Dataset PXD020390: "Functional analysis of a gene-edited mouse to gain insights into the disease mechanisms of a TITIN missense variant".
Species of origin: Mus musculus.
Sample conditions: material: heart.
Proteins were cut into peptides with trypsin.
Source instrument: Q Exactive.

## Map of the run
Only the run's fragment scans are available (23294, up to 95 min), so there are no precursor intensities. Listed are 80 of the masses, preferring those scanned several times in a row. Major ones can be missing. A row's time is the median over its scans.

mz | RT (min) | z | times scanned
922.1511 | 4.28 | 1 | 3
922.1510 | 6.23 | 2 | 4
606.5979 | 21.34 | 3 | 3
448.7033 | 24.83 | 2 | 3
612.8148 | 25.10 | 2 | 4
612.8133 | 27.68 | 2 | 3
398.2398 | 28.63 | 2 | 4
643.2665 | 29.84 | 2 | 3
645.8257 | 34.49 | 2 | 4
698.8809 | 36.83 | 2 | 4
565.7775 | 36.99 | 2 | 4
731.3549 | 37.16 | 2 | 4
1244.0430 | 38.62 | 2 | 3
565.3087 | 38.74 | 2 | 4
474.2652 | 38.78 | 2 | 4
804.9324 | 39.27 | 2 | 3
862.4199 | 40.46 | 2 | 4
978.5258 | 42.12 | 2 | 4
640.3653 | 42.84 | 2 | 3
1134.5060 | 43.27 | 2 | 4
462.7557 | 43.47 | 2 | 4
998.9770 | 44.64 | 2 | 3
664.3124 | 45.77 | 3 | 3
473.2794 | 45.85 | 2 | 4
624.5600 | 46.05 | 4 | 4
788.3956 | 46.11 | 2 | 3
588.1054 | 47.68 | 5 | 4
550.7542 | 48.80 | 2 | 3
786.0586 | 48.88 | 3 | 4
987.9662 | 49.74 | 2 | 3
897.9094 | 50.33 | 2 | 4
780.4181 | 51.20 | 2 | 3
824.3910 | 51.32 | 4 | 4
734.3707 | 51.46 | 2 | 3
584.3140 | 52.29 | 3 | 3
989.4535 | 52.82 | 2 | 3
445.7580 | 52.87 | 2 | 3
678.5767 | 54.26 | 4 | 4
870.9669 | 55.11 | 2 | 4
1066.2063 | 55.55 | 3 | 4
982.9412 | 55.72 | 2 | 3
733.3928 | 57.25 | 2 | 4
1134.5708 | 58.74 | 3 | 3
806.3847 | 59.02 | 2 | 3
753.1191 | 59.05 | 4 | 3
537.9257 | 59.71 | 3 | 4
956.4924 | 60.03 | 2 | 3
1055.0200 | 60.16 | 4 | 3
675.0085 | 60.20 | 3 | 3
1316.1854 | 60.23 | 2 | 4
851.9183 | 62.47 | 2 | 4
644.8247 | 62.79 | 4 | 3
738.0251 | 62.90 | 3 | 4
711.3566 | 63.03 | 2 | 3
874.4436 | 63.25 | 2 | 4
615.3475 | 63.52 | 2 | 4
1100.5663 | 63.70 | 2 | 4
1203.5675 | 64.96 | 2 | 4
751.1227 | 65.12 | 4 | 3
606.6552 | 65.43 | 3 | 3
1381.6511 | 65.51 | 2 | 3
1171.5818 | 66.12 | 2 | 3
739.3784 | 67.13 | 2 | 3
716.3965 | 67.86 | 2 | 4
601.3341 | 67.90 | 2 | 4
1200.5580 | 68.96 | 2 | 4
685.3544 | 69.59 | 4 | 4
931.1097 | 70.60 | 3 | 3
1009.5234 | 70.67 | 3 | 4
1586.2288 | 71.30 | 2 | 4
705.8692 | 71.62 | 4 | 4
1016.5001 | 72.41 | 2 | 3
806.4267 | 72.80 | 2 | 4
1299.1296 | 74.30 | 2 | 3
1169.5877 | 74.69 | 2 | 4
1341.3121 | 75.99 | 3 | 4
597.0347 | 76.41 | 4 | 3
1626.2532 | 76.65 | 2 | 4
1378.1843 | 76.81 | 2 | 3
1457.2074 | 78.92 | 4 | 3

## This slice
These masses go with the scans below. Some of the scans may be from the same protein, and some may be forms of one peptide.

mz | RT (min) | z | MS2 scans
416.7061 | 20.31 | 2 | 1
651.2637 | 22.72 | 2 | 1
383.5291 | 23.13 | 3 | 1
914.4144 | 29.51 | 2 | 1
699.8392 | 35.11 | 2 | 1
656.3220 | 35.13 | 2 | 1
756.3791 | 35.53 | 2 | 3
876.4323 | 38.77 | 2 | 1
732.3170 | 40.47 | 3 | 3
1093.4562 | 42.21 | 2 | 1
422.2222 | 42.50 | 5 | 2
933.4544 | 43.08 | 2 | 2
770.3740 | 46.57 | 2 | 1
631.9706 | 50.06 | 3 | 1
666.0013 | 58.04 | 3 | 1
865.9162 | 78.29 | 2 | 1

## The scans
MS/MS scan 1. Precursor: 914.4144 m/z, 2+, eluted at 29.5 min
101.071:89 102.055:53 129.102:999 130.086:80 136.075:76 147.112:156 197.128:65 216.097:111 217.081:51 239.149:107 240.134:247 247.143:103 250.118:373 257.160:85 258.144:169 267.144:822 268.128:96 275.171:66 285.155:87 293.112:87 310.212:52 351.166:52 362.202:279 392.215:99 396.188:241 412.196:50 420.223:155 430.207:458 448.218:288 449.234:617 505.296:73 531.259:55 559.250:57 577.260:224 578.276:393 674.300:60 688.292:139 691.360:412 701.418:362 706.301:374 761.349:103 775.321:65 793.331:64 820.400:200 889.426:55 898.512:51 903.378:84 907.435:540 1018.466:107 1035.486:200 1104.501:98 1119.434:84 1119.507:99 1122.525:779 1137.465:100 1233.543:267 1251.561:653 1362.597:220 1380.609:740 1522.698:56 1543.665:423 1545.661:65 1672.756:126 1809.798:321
Assignment: (+27.99)-QKYEESQSELESSQK
Match confidence: probable, 90%
Matched peaks: Q immonium = 101.071, E immonium = 102.055, y(1)-H2O+ = 129.102, y(1)-NH3+ = 130.086, Y immonium = 136.075, y(1)+ = 147.112, int SQ = 216.097, int ES = 217.081, a(2)+ = 257.160, y(2)-NH3+ = 258.144, b(2)-H2O+ = 267.144, b(2)-NH3+ = 268.128, y(2)+ = 275.171, b(2)+ = 285.155, int YE = 293.112, y(3)+ = 362.202, a(3)+ = 420.223, b(3)-H2O+ = 430.207, b(3)+ = 448.218, y(4)+ = 449.234, b(4)-H2O+ = 559.250, b(4)+ = 577.260, y(5)+ = 578.276, b(5)-H2O+ = 688.292, y(6)+ = 691.360, b(5)+ = 706.301, b(6)-H2O+ = 775.321, b(6)+ = 793.331, y(7)+ = 820.400, y(8)-H2O+ = 889.426, b(7)-H2O+ = 903.378, y(8)+ = 907.435, y(9)-NH3+ = 1018.466, y(9)+ = 1035.486, y(10)+ = 1122.525, b(9)+ = 1137.465, y(11)+ = 1251.561, y(12)-H2O+ = 1362.597, y(12)+ = 1380.609, y(13)+ = 1543.665

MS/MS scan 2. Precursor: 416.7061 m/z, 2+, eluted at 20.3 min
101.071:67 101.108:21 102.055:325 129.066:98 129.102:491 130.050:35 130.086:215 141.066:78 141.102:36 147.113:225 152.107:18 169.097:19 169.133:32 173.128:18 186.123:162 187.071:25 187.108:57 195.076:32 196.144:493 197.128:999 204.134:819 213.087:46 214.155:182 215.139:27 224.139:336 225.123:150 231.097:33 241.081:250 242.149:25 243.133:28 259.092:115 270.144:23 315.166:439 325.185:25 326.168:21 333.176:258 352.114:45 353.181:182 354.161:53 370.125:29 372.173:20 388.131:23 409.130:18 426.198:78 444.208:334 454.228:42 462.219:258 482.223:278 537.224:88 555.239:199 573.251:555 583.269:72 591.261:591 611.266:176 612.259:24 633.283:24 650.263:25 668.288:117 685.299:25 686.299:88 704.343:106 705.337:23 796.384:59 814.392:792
Assignment: QLEEEGK
Match confidence: secure, 99%
Matched peaks: a(1)+ = 101.071, K immonium = 101.108, E immonium = 102.055, y(1)-H2O+ = 129.102, y(1)-NH3+ = 130.086, y(1)+ = 147.113, y(2)-H2O+ = 186.123, int EG = 187.071, y(2)-NH3+ = 187.108, y(2)+ = 204.134, a(2)+ = 214.155, int LE-CO = 215.139, b(2)-H2O+ = 224.139, b(2)-NH3+ = 225.123, int EE-CO = 231.097, int EE-H2O = 241.081, b(2)+ = 242.149, int LE = 243.133, int EE = 259.092, y(3)-H2O+ = 315.166, y(3)+ = 333.176, b(3)-H2O+ = 353.181, int LEE = 372.173, y(4)-H2O+ = 444.208, y(4)+ = 462.219, b(4)-H2O+ = 482.223, y(5)-H2O+ = 573.251, y(5)+ = 591.261, b(5)-H2O+ = 611.266, b(6)-H2O+ = 668.288, b(6)+ = 686.299, y(6)+ = 704.343

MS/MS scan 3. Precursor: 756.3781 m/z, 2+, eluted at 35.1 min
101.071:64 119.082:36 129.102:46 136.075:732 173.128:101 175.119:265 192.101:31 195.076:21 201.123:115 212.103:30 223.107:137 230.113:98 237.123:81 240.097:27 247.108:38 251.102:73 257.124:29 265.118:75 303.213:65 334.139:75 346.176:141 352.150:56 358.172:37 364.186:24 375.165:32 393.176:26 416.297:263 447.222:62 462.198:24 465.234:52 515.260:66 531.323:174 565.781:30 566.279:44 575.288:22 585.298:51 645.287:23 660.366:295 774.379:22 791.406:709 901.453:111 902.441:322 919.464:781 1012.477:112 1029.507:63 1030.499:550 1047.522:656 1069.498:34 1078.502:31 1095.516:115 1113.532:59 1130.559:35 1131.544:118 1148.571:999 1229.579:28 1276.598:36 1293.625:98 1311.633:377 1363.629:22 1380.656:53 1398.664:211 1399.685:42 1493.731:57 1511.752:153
Assignment: LSYTQQMEDLKR
Match confidence: secure, 99%
Matched peaks: Q immonium = 101.071, Y immonium = 136.075, a(2)+ = 173.128, y(1)+ = 175.119, b(2)+ = 201.123, int TQ-H2O = 212.103, int SY-CO = 223.107, int TQ = 230.113, int YT-CO = 237.123, int YT-H2O = 247.108, int SY = 251.102, int QQ = 257.124, int YT = 265.118, y(2)+ = 303.213, int SYT-H2O = 334.139, b(3)-H2O+ = 346.176, int SYT = 352.150, int TQQ = 358.172, b(3)+ = 364.186, int YTQ-H2O = 375.165, int YTQ = 393.176, y(3)+ = 416.297, b(4)-H2O+ = 447.222, b(4)+ = 465.234, y(8)-H2O++ = 515.260, y(4)+ = 531.323, y(9)-H2O++ = 565.781, y(9)-NH3++ = 566.279, y(5)+ = 660.366, y(6)-NH3+ = 774.379, y(6)+ = 791.406, y(7)-H2O+ = 901.453, y(7)-NH3+ = 902.441, y(7)+ = 919.464, y(8)-H2O+ = 1029.507, y(8)-NH3+ = 1030.499, y(8)+ = 1047.522, y(9)-H2O+ = 1130.559, y(9)-NH3+ = 1131.544, y(9)+ = 1148.571, y(10)-H2O+ = 1293.625, y(10)+ = 1311.633, y(11)-H2O+ = 1380.656, y(11)+ = 1398.664, p+ = 1511.752

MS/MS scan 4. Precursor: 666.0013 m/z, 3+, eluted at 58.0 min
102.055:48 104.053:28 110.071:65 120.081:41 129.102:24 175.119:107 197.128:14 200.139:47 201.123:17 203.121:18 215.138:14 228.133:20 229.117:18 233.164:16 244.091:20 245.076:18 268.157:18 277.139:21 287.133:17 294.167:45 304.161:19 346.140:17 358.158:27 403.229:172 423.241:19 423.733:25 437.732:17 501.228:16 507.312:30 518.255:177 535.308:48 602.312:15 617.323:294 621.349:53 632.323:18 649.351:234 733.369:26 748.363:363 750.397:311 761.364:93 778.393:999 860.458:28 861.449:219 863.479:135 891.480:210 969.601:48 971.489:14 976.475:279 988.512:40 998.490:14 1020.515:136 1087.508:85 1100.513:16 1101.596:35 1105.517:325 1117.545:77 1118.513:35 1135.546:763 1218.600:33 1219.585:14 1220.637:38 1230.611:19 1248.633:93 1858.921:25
Assignment: HRLQNEIEDLMVDVER
Match confidence: secure, 99%
Matched peaks: E immonium = 102.055, M immonium = 104.053, H immonium = 110.071, y(1)+ = 175.119, int DL-CO = 201.123, int DL = 229.117, int NE = 244.091, int ED = 245.076, b(4)++ = 268.157, b(2)-NH3+ = 277.139, y(2)-NH3+ = 287.133, b(2)+ = 294.167, y(2)+ = 304.161, int MVD = 346.140, int IED = 358.158, y(3)+ = 403.229, b(7)-NH3++ = 437.732, y(4)-NH3+ = 501.228, a(4)+ = 507.312, y(4)+ = 518.255, b(4)+ = 535.308, y(5)+ = 617.323, b(5)-NH3+ = 632.323, b(5)+ = 649.351, y(6)+ = 748.363, a(6)+ = 750.397, b(6)-NH3+ = 761.364, b(6)+ = 778.393, y(7)+ = 861.449, a(7)+ = 863.479, b(7)+ = 891.480, y(8)+ = 976.475, b(8)+ = 1020.515, y(9)-H2O+ = 1087.508, y(9)+ = 1105.517, b(9)-H2O+ = 1117.545, b(9)-NH3+ = 1118.513, b(9)+ = 1135.546, y(10)+ = 1218.600, a(10)+ = 1220.637, b(10)-H2O+ = 1230.611, b(10)+ = 1248.633, y(15)+ = 1858.921

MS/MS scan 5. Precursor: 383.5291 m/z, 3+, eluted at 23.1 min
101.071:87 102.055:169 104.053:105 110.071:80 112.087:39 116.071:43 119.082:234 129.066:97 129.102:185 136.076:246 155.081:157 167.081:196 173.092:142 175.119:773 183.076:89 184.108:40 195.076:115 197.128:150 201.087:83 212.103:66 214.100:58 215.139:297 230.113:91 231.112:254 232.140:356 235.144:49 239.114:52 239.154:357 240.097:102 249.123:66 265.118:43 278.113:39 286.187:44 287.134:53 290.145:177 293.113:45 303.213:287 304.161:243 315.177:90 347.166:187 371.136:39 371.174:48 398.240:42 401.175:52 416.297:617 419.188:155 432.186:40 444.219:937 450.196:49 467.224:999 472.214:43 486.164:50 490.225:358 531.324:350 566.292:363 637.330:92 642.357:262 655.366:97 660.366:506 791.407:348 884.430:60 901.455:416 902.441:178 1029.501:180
Against scan 3, this peptide measures about 363.18 Da lighter. The peaks in common include that scan's y(1)+, y(2)+, y(3)+, y(4)+, y(5)+ and y(6)+.
Assignment: TQQMEDLKR
Match confidence: secure, 99%
Matched peaks: Q immonium = 101.071, E immonium = 102.055, M immonium = 104.053, R-NH3 immonium = 112.087, y(1)+ = 175.119, b(2)-H2O+ = 212.103, b(2)+ = 230.113, y(2)-NH3+ = 286.187, y(2)+ = 303.213, y(3)+ = 416.297, y(4)+ = 531.324, y(5)-H2O+ = 642.357, y(5)+ = 660.366, y(6)+ = 791.407, y(7)-H2O+ = 901.455, y(7)-NH3+ = 902.441

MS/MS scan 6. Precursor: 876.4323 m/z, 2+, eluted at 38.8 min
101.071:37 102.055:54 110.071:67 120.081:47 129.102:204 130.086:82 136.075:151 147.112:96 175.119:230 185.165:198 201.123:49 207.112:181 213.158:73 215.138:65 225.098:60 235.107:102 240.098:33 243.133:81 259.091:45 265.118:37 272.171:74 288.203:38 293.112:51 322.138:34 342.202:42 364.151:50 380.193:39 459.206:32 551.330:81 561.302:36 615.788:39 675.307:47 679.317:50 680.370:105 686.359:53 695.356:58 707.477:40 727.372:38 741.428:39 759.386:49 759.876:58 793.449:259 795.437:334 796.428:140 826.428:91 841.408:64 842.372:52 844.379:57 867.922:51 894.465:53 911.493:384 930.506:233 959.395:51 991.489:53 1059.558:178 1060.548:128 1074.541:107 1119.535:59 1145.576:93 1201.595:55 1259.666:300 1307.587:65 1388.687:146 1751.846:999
Assignment: AYEESLEHLETFKR
Match confidence: secure, 99%
Matched peaks: E immonium = 102.055, H immonium = 110.071, F immonium = 120.081, Y immonium = 136.075, y(1)+ = 175.119, a(2)+ = 207.112, b(2)+ = 235.107, b(3)+ = 364.151, int LEH = 380.193, int EESL = 459.206, y(4)+ = 551.330, b(6)-H2O+ = 675.307, y(5)+ = 680.370, y(11)-NH3++ = 686.359, y(12)++ = 759.386, y(6)+ = 793.449, p-NH3++ = 867.922, y(7)+ = 930.506, b(8)+ = 959.395, y(8)+ = 1059.558, y(10)+ = 1259.666, p+ = 1751.846

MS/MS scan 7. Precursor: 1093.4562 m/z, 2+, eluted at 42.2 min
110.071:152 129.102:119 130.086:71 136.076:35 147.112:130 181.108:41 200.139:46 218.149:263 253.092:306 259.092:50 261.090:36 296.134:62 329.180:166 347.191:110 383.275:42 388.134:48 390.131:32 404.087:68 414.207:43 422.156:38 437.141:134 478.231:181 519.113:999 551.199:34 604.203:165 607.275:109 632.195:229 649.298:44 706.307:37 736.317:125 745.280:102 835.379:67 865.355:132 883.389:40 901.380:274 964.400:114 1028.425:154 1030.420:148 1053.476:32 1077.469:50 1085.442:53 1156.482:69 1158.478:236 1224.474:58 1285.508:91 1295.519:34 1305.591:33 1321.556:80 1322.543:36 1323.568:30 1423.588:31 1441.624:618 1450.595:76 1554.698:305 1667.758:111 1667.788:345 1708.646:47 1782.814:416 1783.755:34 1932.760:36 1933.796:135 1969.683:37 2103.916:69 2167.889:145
Assignment: HDC(+47.98)DLLREQYEEEMEAK
Match confidence: probable, 90%
Matched peaks: H immonium = 110.071, y(1)-H2O+ = 129.102, y(1)-NH3+ = 130.086, Y immonium = 136.076, y(1)+ = 147.112, y(2)-H2O+ = 200.139, y(2)+ = 218.149, b(2)+ = 253.092, int EE = 259.092, int EM = 261.090, y(3)-H2O+ = 329.180, y(3)+ = 347.191, int LLR = 383.275, int EEE = 388.134, int EEM = 390.131, b(3)+ = 404.087, int REQ = 414.207, int YEE = 422.156, y(4)+ = 478.231, b(4)+ = 519.113, int YEEE = 551.199, a(5)+ = 604.203, y(5)+ = 607.275, b(5)+ = 632.195, y(6)+ = 736.317, b(6)+ = 745.280, y(7)+ = 865.355, b(7)+ = 901.380, y(8)+ = 1028.425, b(8)+ = 1030.420, y(9)+ = 1156.482, b(9)+ = 1158.478, y(10)+ = 1285.508, b(10)+ = 1321.556, y(11)+ = 1441.624, b(11)+ = 1450.595, y(12)+ = 1554.698, y(13)+ = 1667.788, y(14)+ = 1782.814, y(15)+ = 1933.796

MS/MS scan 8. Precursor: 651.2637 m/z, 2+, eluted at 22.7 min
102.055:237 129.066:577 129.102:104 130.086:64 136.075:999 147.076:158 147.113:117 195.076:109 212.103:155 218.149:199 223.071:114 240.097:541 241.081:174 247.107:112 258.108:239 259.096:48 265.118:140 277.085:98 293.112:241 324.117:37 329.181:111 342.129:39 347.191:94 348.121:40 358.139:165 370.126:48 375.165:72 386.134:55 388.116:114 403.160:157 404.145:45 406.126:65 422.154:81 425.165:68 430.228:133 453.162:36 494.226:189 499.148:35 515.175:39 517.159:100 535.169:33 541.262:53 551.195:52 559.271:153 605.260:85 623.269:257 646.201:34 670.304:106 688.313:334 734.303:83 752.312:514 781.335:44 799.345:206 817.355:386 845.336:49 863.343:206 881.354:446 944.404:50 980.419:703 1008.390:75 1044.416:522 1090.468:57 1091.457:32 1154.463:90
Against scan 7, this peptide measures about 884.38 Da lighter. Shared peaks include that scan's y(1)+, y(2)+ and y(3)+.
Assignment: EQYEEEM(+15.99)EAK
Match confidence: secure, 99%
Matched peaks: a(1)+ = 102.055, y(1)-H2O+ = 129.102, y(1)-NH3+ = 130.086, Y immonium = 136.075, y(1)+ = 147.113, y(2)+ = 218.149, b(2)-H2O+ = 240.097, b(2)-NH3+ = 241.081, b(2)+ = 258.108, int YE-CO = 265.118, int EM(+15.99) = 277.085, int YE = 293.112, y(3)-H2O+ = 329.181, y(3)+ = 347.191, int M(+15.99)EA = 348.121, int EEM(+15.99)-H2O = 388.116, b(3)-H2O+ = 403.160, b(3)-NH3+ = 404.145, int EEM(+15.99) = 406.126, int YEE = 422.154, y(4)-CH4SO+ = 430.228, y(4)+ = 494.226, int EEEM(+15.99) = 535.169, int YEEE = 551.195, y(5)-CH4SO+ = 559.271, y(5)-H2O+ = 605.260, y(5)+ = 623.269, y(6)-CH4SO+ = 688.313, y(6)-H2O+ = 734.303, y(6)+ = 752.312, y(7)-CH4SO+ = 817.355, y(7)-H2O+ = 863.343, y(7)+ = 881.354, y(8)-CH4SO+ = 980.419, y(8)+ = 1044.416, y(9)-H2O+ = 1154.463

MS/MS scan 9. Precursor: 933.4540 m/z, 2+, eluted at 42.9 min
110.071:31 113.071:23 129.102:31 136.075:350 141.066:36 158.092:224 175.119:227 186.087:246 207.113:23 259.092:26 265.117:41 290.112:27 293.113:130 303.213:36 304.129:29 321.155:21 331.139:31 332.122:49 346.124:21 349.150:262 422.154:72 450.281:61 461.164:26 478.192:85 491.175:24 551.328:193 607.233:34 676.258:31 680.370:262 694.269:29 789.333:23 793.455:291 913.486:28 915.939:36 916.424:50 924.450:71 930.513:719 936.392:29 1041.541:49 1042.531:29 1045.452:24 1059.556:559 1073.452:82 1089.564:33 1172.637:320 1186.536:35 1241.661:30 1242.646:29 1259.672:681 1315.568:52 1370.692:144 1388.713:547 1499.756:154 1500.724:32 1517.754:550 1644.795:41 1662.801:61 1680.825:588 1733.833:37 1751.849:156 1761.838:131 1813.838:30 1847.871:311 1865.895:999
Relative to scan 6, this peptide measures about 114.04 Da heavier. Recurring here: that scan's y(1)+, y(4)+, y(5)+, y(6)+, y(7)+, y(8)+ and y(10)+. Shifted by that mass: scan 6's b(2)+ to 349.150 (b(3)+ here), b(3)+ to 478.192 (b(4)+ here), b(8)+ to 1073.452 (b(9)+ here).
Assignment: NAYEESLEHLETFKR
Match confidence: secure, 99%
Matched peaks: H immonium = 110.071, Y immonium = 136.075, a(2)+ = 158.092, y(1)+ = 175.119, b(2)+ = 186.087, int EE = 259.092, int YE-CO = 265.117, int YE = 293.113, y(2)+ = 303.213, a(3)+ = 321.155, b(3)-H2O+ = 331.139, b(3)-NH3+ = 332.122, int EES = 346.124, b(3)+ = 349.150, int YEE = 422.154, y(3)+ = 450.281, b(4)-NH3+ = 461.164, b(4)+ = 478.192, y(4)+ = 551.328, b(5)+ = 607.233, b(6)-H2O+ = 676.258, y(5)+ = 680.370, b(6)+ = 694.269, b(7)-H2O+ = 789.333, y(6)+ = 793.455, y(7)-NH3+ = 913.486, p-H2O++ = 924.450, y(7)+ = 930.513, b(8)+ = 936.392, y(8)-H2O+ = 1041.541, y(8)-NH3+ = 1042.531, a(9)+ = 1045.452, y(8)+ = 1059.556, b(9)+ = 1073.452, y(9)+ = 1172.637, b(10)+ = 1186.536, y(10)-H2O+ = 1241.661, y(10)-NH3+ = 1242.646, y(10)+ = 1259.672, b(11)+ = 1315.568, y(11)-H2O+ = 1370.692, y(11)+ = 1388.713, y(12)-H2O+ = 1499.756, y(12)-NH3+ = 1500.724, y(12)+ = 1517.754, y(13)-H2O+ = 1662.801, y(13)+ = 1680.825, y(14)-H2O+ = 1733.833, y(14)+ = 1751.849, p+ = 1865.895

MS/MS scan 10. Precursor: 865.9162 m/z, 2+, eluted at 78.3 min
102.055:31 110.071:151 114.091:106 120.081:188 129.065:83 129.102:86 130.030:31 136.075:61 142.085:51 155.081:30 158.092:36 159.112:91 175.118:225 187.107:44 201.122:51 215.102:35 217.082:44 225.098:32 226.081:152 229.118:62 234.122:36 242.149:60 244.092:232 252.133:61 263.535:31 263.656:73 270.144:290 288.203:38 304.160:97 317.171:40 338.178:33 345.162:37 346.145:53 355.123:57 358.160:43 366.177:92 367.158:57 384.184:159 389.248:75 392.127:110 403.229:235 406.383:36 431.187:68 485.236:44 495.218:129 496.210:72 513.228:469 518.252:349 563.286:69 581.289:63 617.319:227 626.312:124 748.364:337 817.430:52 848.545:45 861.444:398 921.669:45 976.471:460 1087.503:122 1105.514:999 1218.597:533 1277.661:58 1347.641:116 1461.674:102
Relative to scan 4, this peptide measures about 265.16 Da lighter. The peaks in common include scan 4's y(3)+, y(4)+, y(5)+, y(6)+, y(7)+, y(8)+, y(9)+ and y(10)+. Shifted by that mass: that scan's b(4)+ to 270.144 (b(2)+ here), b(5)+ to 384.184 (b(3)+ here), b(6)+ to 513.228 (b(4)+ here), b(7)+ to 626.312 (b(5)+ here).
Assignment: (+27.99)-LQNEIEDLMVDVER
Match confidence: probable, 85%
Matched peaks: E immonium = 102.055, a(1)+ = 114.091, b(1)+ = 142.085, y(1)-NH3+ = 158.092, y(1)+ = 175.118, int VD-CO = 187.107, int DL-CO = 201.122, int VD = 215.102, int NE-H2O = 226.081, int DL = 229.118, a(2)+ = 242.149, int NE = 244.092, b(2)-H2O+ = 252.133, b(2)+ = 270.144, y(2)+ = 304.160, int IED = 358.160, b(3)-H2O+ = 366.177, b(3)-NH3+ = 367.158, b(3)+ = 384.184, y(3)+ = 403.229, a(4)+ = 485.236, b(4)-H2O+ = 495.218, b(4)+ = 513.228, y(4)+ = 518.252, y(5)+ = 617.319, b(5)+ = 626.312, y(6)+ = 748.364, y(7)+ = 861.444, y(8)+ = 976.471, y(9)-H2O+ = 1087.503, y(9)+ = 1105.514, y(10)+ = 1218.597, y(11)+ = 1347.641, y(12)+ = 1461.674

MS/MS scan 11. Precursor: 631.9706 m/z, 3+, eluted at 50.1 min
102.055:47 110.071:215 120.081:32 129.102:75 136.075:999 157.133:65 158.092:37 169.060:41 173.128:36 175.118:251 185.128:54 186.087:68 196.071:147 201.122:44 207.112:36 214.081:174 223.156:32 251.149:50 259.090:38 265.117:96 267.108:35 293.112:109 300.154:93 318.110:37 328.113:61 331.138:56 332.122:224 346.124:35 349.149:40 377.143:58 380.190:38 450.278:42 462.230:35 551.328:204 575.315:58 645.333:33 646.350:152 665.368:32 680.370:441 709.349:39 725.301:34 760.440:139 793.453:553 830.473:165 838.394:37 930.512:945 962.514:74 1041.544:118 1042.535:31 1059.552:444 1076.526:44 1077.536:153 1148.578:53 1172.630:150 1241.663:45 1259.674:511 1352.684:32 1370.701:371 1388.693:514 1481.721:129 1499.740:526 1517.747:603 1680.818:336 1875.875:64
Against scan 9, the neutral mass is about 28.00 Da heavier. Recurring here: scan 9's y(5)+, y(6)+, y(7)+, y(8)+, y(9)+, y(10)+, y(12)+ and y(13)+. Shifted by that mass: that scan's b(2)+ to 214.081, b(3)+ to 377.143.
Assignment: (+27.99)-NAYEESLEHLETFKR
Match confidence: favoured, 75%
Matched peaks: E immonium = 102.055, H immonium = 110.071, F immonium = 120.081, Y immonium = 136.075, y(1)-NH3+ = 158.092, int SL-CO = 173.128, y(1)+ = 175.118, a(2)+ = 186.087, b(2)-H2O+ = 196.071, int SL = 201.122, b(2)+ = 214.081, int HL-CO = 223.156, int HL = 251.149, int EE = 259.090, int YE-CO = 265.117, int EH = 267.108, int YE = 293.112, int EES-H2O = 328.113, int EES = 346.124, a(3)+ = 349.149, b(3)+ = 377.143, int LEH = 380.190, y(3)+ = 450.278, y(4)+ = 551.328, y(5)+ = 680.370, y(6)+ = 793.453, y(7)+ = 930.512, y(8)-H2O+ = 1041.544, y(8)-NH3+ = 1042.535, y(8)+ = 1059.552, y(9)+ = 1172.630, y(10)-H2O+ = 1241.663, y(10)+ = 1259.674, y(11)-H2O+ = 1370.701, y(12)-H2O+ = 1499.740, y(12)+ = 1517.747, y(13)+ = 1680.818

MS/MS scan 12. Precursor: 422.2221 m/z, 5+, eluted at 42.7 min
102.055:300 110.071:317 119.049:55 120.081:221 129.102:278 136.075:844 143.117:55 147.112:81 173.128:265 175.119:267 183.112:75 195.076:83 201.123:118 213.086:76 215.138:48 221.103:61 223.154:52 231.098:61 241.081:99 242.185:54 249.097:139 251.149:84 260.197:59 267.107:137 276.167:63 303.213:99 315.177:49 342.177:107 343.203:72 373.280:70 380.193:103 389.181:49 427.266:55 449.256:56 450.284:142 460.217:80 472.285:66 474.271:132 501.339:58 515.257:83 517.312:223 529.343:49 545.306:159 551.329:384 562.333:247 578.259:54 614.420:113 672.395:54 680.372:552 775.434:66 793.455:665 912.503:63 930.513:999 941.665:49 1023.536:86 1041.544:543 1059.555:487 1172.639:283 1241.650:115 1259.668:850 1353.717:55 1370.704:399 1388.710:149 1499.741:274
Against scan 9, this peptide measures about 241.18 Da heavier. Recurring here: scan 9's y(4)+, y(5)+, y(6)+, y(7)+, y(8)+, y(9)+, y(10)+ and y(11)+. Shifted by that mass: scan 9's b(2)+ to 427.266 (b(4)+ here).
Assignment: LKNAYEESLEHLETFKR
Match confidence: secure, 99%
Matched peaks: E immonium = 102.055, H immonium = 110.071, F immonium = 120.081, Y immonium = 136.075, int SL-CO = 173.128, y(1)+ = 175.119, int SL-H2O = 183.112, int SL = 201.123, int ET-H2O = 213.086, int HL-CO = 223.154, int ET = 231.098, b(2)+ = 242.185, int EH-H2O = 249.097, int HL = 251.149, int EH = 267.107, y(4)++ = 276.167, y(2)+ = 303.213, int LEH = 380.193, b(4)+ = 427.266, y(3)+ = 450.284, y(4)+ = 551.329, y(5)+ = 680.372, y(6)+ = 793.455, y(7)-H2O+ = 912.503, y(7)+ = 930.513, y(8)-H2O+ = 1041.544, y(8)+ = 1059.555, y(9)+ = 1172.639, y(10)-H2O+ = 1241.650, y(10)+ = 1259.668, y(11)-H2O+ = 1370.704, y(11)+ = 1388.710, y(12)-H2O+ = 1499.741

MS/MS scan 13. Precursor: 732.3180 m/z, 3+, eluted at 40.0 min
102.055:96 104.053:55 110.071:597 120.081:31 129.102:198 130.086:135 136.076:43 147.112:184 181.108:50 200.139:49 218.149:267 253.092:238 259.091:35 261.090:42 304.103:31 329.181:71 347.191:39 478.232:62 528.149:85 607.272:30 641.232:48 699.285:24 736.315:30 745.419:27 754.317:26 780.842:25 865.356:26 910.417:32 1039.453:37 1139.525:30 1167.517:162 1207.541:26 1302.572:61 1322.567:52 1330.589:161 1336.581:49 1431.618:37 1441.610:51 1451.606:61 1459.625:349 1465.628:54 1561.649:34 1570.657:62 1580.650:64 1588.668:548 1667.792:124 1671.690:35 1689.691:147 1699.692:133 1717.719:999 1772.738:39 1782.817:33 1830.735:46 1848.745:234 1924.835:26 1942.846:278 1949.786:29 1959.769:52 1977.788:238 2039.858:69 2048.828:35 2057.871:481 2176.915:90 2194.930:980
Relative to scan 7, the neutral mass is about 9.03 Da heavier. Shared peaks include scan 7's y(3)+, y(4)+, y(5)+, y(6)+, y(7)+, y(11)+, y(13)+ and y(14)+. Moved by the same mass: that scan's b(4)+ to 528.149, b(5)+ to 641.232, b(6)+ to 754.317, b(7)+ to 910.417, b(8)+ to 1039.453.
Assignment: HDC(+57.02)DLLREQYEEEMEAK
Match confidence: secure, 99%
Matched peaks: E immonium = 102.055, M immonium = 104.053, H immonium = 110.071, y(1)-H2O+ = 129.102, y(1)-NH3+ = 130.086, Y immonium = 136.076, y(1)+ = 147.112, y(2)-H2O+ = 200.139, y(2)+ = 218.149, b(2)+ = 253.092, int EE = 259.091, int EM = 261.090, y(3)-H2O+ = 329.181, y(3)+ = 347.191, y(4)+ = 478.232, b(4)+ = 528.149, y(5)+ = 607.272, b(5)+ = 641.232, y(6)+ = 736.315, b(6)+ = 754.317, y(7)+ = 865.356, b(7)+ = 910.417, b(8)+ = 1039.453, a(9)+ = 1139.525, b(9)+ = 1167.517, b(10)+ = 1330.589, a(11)+ = 1431.618, y(11)+ = 1441.610, b(11)+ = 1459.625, b(12)-H2O+ = 1570.657, b(12)+ = 1588.668, y(13)+ = 1667.792, b(13)-H2O+ = 1699.692, b(13)+ = 1717.719, y(14)+ = 1782.817, b(14)-H2O+ = 1830.735, b(14)+ = 1848.745, y(15)-H2O+ = 1924.835, y(15)+ = 1942.846, a(15)+ = 1949.786, b(15)-H2O+ = 1959.769, b(15)+ = 1977.788, y(16)-H2O+ = 2039.858, b(16)+ = 2048.828, y(16)+ = 2057.871, p+ = 2194.930

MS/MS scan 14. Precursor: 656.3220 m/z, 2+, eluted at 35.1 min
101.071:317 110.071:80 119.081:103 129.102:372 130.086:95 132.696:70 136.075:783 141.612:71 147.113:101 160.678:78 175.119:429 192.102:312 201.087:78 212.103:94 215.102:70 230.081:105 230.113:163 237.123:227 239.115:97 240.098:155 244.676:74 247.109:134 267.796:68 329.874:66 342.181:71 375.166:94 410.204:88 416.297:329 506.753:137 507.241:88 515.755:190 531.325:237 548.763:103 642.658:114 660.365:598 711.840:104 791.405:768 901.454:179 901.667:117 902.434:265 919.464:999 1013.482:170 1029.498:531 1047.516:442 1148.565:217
Relative to scan 5, this peptide measures about 163.06 Da heavier. The peaks in common include scan 5's y(1)+, y(3)+, y(4)+, y(5)+ and y(6)+.
Assignment: YTQQMEDLKR
Match confidence: secure, 99%
Matched peaks: Q immonium = 101.071, Y immonium = 136.075, y(1)+ = 175.119, int TQ-H2O = 212.103, int TQ = 230.113, a(2)+ = 237.123, b(2)-H2O+ = 247.109, b(3)-H2O+ = 375.166, y(3)+ = 416.297, y(8)-NH3++ = 515.755, y(4)+ = 531.325, y(5)+ = 660.365, y(6)+ = 791.405, y(7)-H2O+ = 901.454, y(7)-NH3+ = 902.434, y(7)+ = 919.464, y(8)+ = 1047.516, y(9)+ = 1148.565

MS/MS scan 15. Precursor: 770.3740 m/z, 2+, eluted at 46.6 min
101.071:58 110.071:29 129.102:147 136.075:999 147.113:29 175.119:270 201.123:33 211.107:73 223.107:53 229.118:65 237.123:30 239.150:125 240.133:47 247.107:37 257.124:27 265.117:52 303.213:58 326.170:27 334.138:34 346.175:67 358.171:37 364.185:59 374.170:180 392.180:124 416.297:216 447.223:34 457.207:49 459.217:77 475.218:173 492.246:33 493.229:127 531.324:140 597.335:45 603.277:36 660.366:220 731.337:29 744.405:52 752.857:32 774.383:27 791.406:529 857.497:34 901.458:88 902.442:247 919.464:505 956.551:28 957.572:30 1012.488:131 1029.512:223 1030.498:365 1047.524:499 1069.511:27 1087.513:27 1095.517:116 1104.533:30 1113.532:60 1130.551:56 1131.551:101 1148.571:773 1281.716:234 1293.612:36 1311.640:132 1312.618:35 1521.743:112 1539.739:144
Compared with scan 3, the neutral mass is about 27.99 Da heavier. Recurring here: scan 3's y(3)+, y(4)+, y(5)+, y(6)+, y(7)+, y(8)+, y(9)+ and y(10)+. Moved by the same mass: scan 3's b(2)+ to 229.118, b(3)+ to 392.180, b(4)+ to 493.229.
Assignment: (+27.99)-LSYTQQMEDLKR
Match confidence: probable, 90%
Matched peaks: Q immonium = 101.071, Y immonium = 136.075, y(1)+ = 175.119, a(2)+ = 201.123, b(2)-H2O+ = 211.107, b(2)+ = 229.118, int YT-CO = 237.123, int YT-H2O = 247.107, int QQ = 257.124, int YT = 265.117, y(2)+ = 303.213, int TQQ = 358.171, a(3)+ = 364.185, b(3)-H2O+ = 374.170, b(3)+ = 392.180, y(3)+ = 416.297, b(4)-H2O+ = 475.218, b(4)+ = 493.229, y(4)+ = 531.324, b(5)-H2O+ = 603.277, y(5)+ = 660.366, b(6)-H2O+ = 731.337, y(6)-NH3+ = 774.383, y(6)+ = 791.406, y(7)-H2O+ = 901.458, y(7)-NH3+ = 902.442, y(7)+ = 919.464, y(8)-H2O+ = 1029.512, y(8)-NH3+ = 1030.498, y(8)+ = 1047.524, y(9)-H2O+ = 1130.551, y(9)-NH3+ = 1131.551, y(9)+ = 1148.571, y(10)-H2O+ = 1293.612, y(10)+ = 1311.640, p+ = 1539.739

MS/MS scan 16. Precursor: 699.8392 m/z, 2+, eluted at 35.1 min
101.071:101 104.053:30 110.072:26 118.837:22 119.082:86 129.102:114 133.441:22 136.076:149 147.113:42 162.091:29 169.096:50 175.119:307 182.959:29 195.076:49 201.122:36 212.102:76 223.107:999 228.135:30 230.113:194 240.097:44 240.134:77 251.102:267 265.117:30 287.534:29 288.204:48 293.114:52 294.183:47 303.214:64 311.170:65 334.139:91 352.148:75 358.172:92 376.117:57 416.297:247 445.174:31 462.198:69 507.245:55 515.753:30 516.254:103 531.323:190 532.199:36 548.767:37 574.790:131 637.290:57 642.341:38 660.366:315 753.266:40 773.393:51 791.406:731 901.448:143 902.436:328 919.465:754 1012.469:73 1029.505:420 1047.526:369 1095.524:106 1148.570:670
Compared with scan 14, this peptide measures about 87.03 Da heavier. Recurring here: that scan's y(1)+, y(3)+, y(4)+, y(5)+, y(6)+, y(7)+, y(8)+ and y(9)+.
Assignment: SYTQQMEDLKR
Match confidence: secure, 99%
Matched peaks: Q immonium = 101.071, M immonium = 104.053, Y immonium = 136.076, y(1)+ = 175.119, int TQ-H2O = 212.102, a(2)+ = 223.107, int TQ = 230.113, b(2)+ = 251.102, int YT = 265.117, y(2)+ = 303.214, b(3)-H2O+ = 334.139, b(3)+ = 352.148, int TQQ = 358.172, int MED = 376.117, y(3)+ = 416.297, b(4)-H2O+ = 462.198, y(8)-NH3++ = 515.753, y(4)+ = 531.323, y(9)++ = 574.790, y(5)+ = 660.366, y(6)-H2O+ = 773.393, y(6)+ = 791.406, y(7)-H2O+ = 901.448, y(7)-NH3+ = 902.436, y(7)+ = 919.465, y(8)-H2O+ = 1029.505, y(8)+ = 1047.526, y(9)+ = 1148.570

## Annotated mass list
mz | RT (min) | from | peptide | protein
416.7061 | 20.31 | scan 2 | QLEEEGK | Myh6
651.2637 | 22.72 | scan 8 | EQYEEEM(+15.99)EAK | Myh6
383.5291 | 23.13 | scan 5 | TQQMEDLKR | Myh6
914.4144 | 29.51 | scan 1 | (+27.99)-QKYEESQSELESSQK | Myh6 (or a close relative)
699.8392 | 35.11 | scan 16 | SYTQQMEDLKR | Myh6
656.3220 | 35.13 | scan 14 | YTQQMEDLKR | Myh6
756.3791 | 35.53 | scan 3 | LSYTQQMEDLKR | Myh6
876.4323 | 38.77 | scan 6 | AYEESLEHLETFKR | Myh6 (or a close relative)
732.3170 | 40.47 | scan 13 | HDC(+57.02)DLLREQYEEEMEAK | Myh6
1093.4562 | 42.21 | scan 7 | HDC(+47.98)DLLREQYEEEMEAK | Myh6
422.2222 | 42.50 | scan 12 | LKNAYEESLEHLETFKR | Myh6 (or a close relative)
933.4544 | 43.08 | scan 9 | NAYEESLEHLETFKR | Myh6 (or a close relative)
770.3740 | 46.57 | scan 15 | (+27.99)-LSYTQQMEDLKR | Myh6
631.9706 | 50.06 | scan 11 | (+27.99)-NAYEESLEHLETFKR (uncertain) | Myh6 (or a close relative), if the peptide is right
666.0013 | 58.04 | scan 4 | HRLQNEIEDLMVDVER | Myh6 (or a close relative)
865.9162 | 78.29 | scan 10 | (+27.99)-LQNEIEDLMVDVER | Myh6 (or a close relative)

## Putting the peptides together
- Scans 1, 2, 3, 4, 5, 6, 7, 8, 9, 10, 12, 13, 14, 15 and 16: 13 peptides of Myosin-6 (Myh6, Q02566). These scans cover residues 1308-1326, 1340-1356, 1421-1436, 1460-1474 and 1486-1502 of its 1938 residues. 6 of the peptides could also come from a close relative. Scan 11 may belong here too.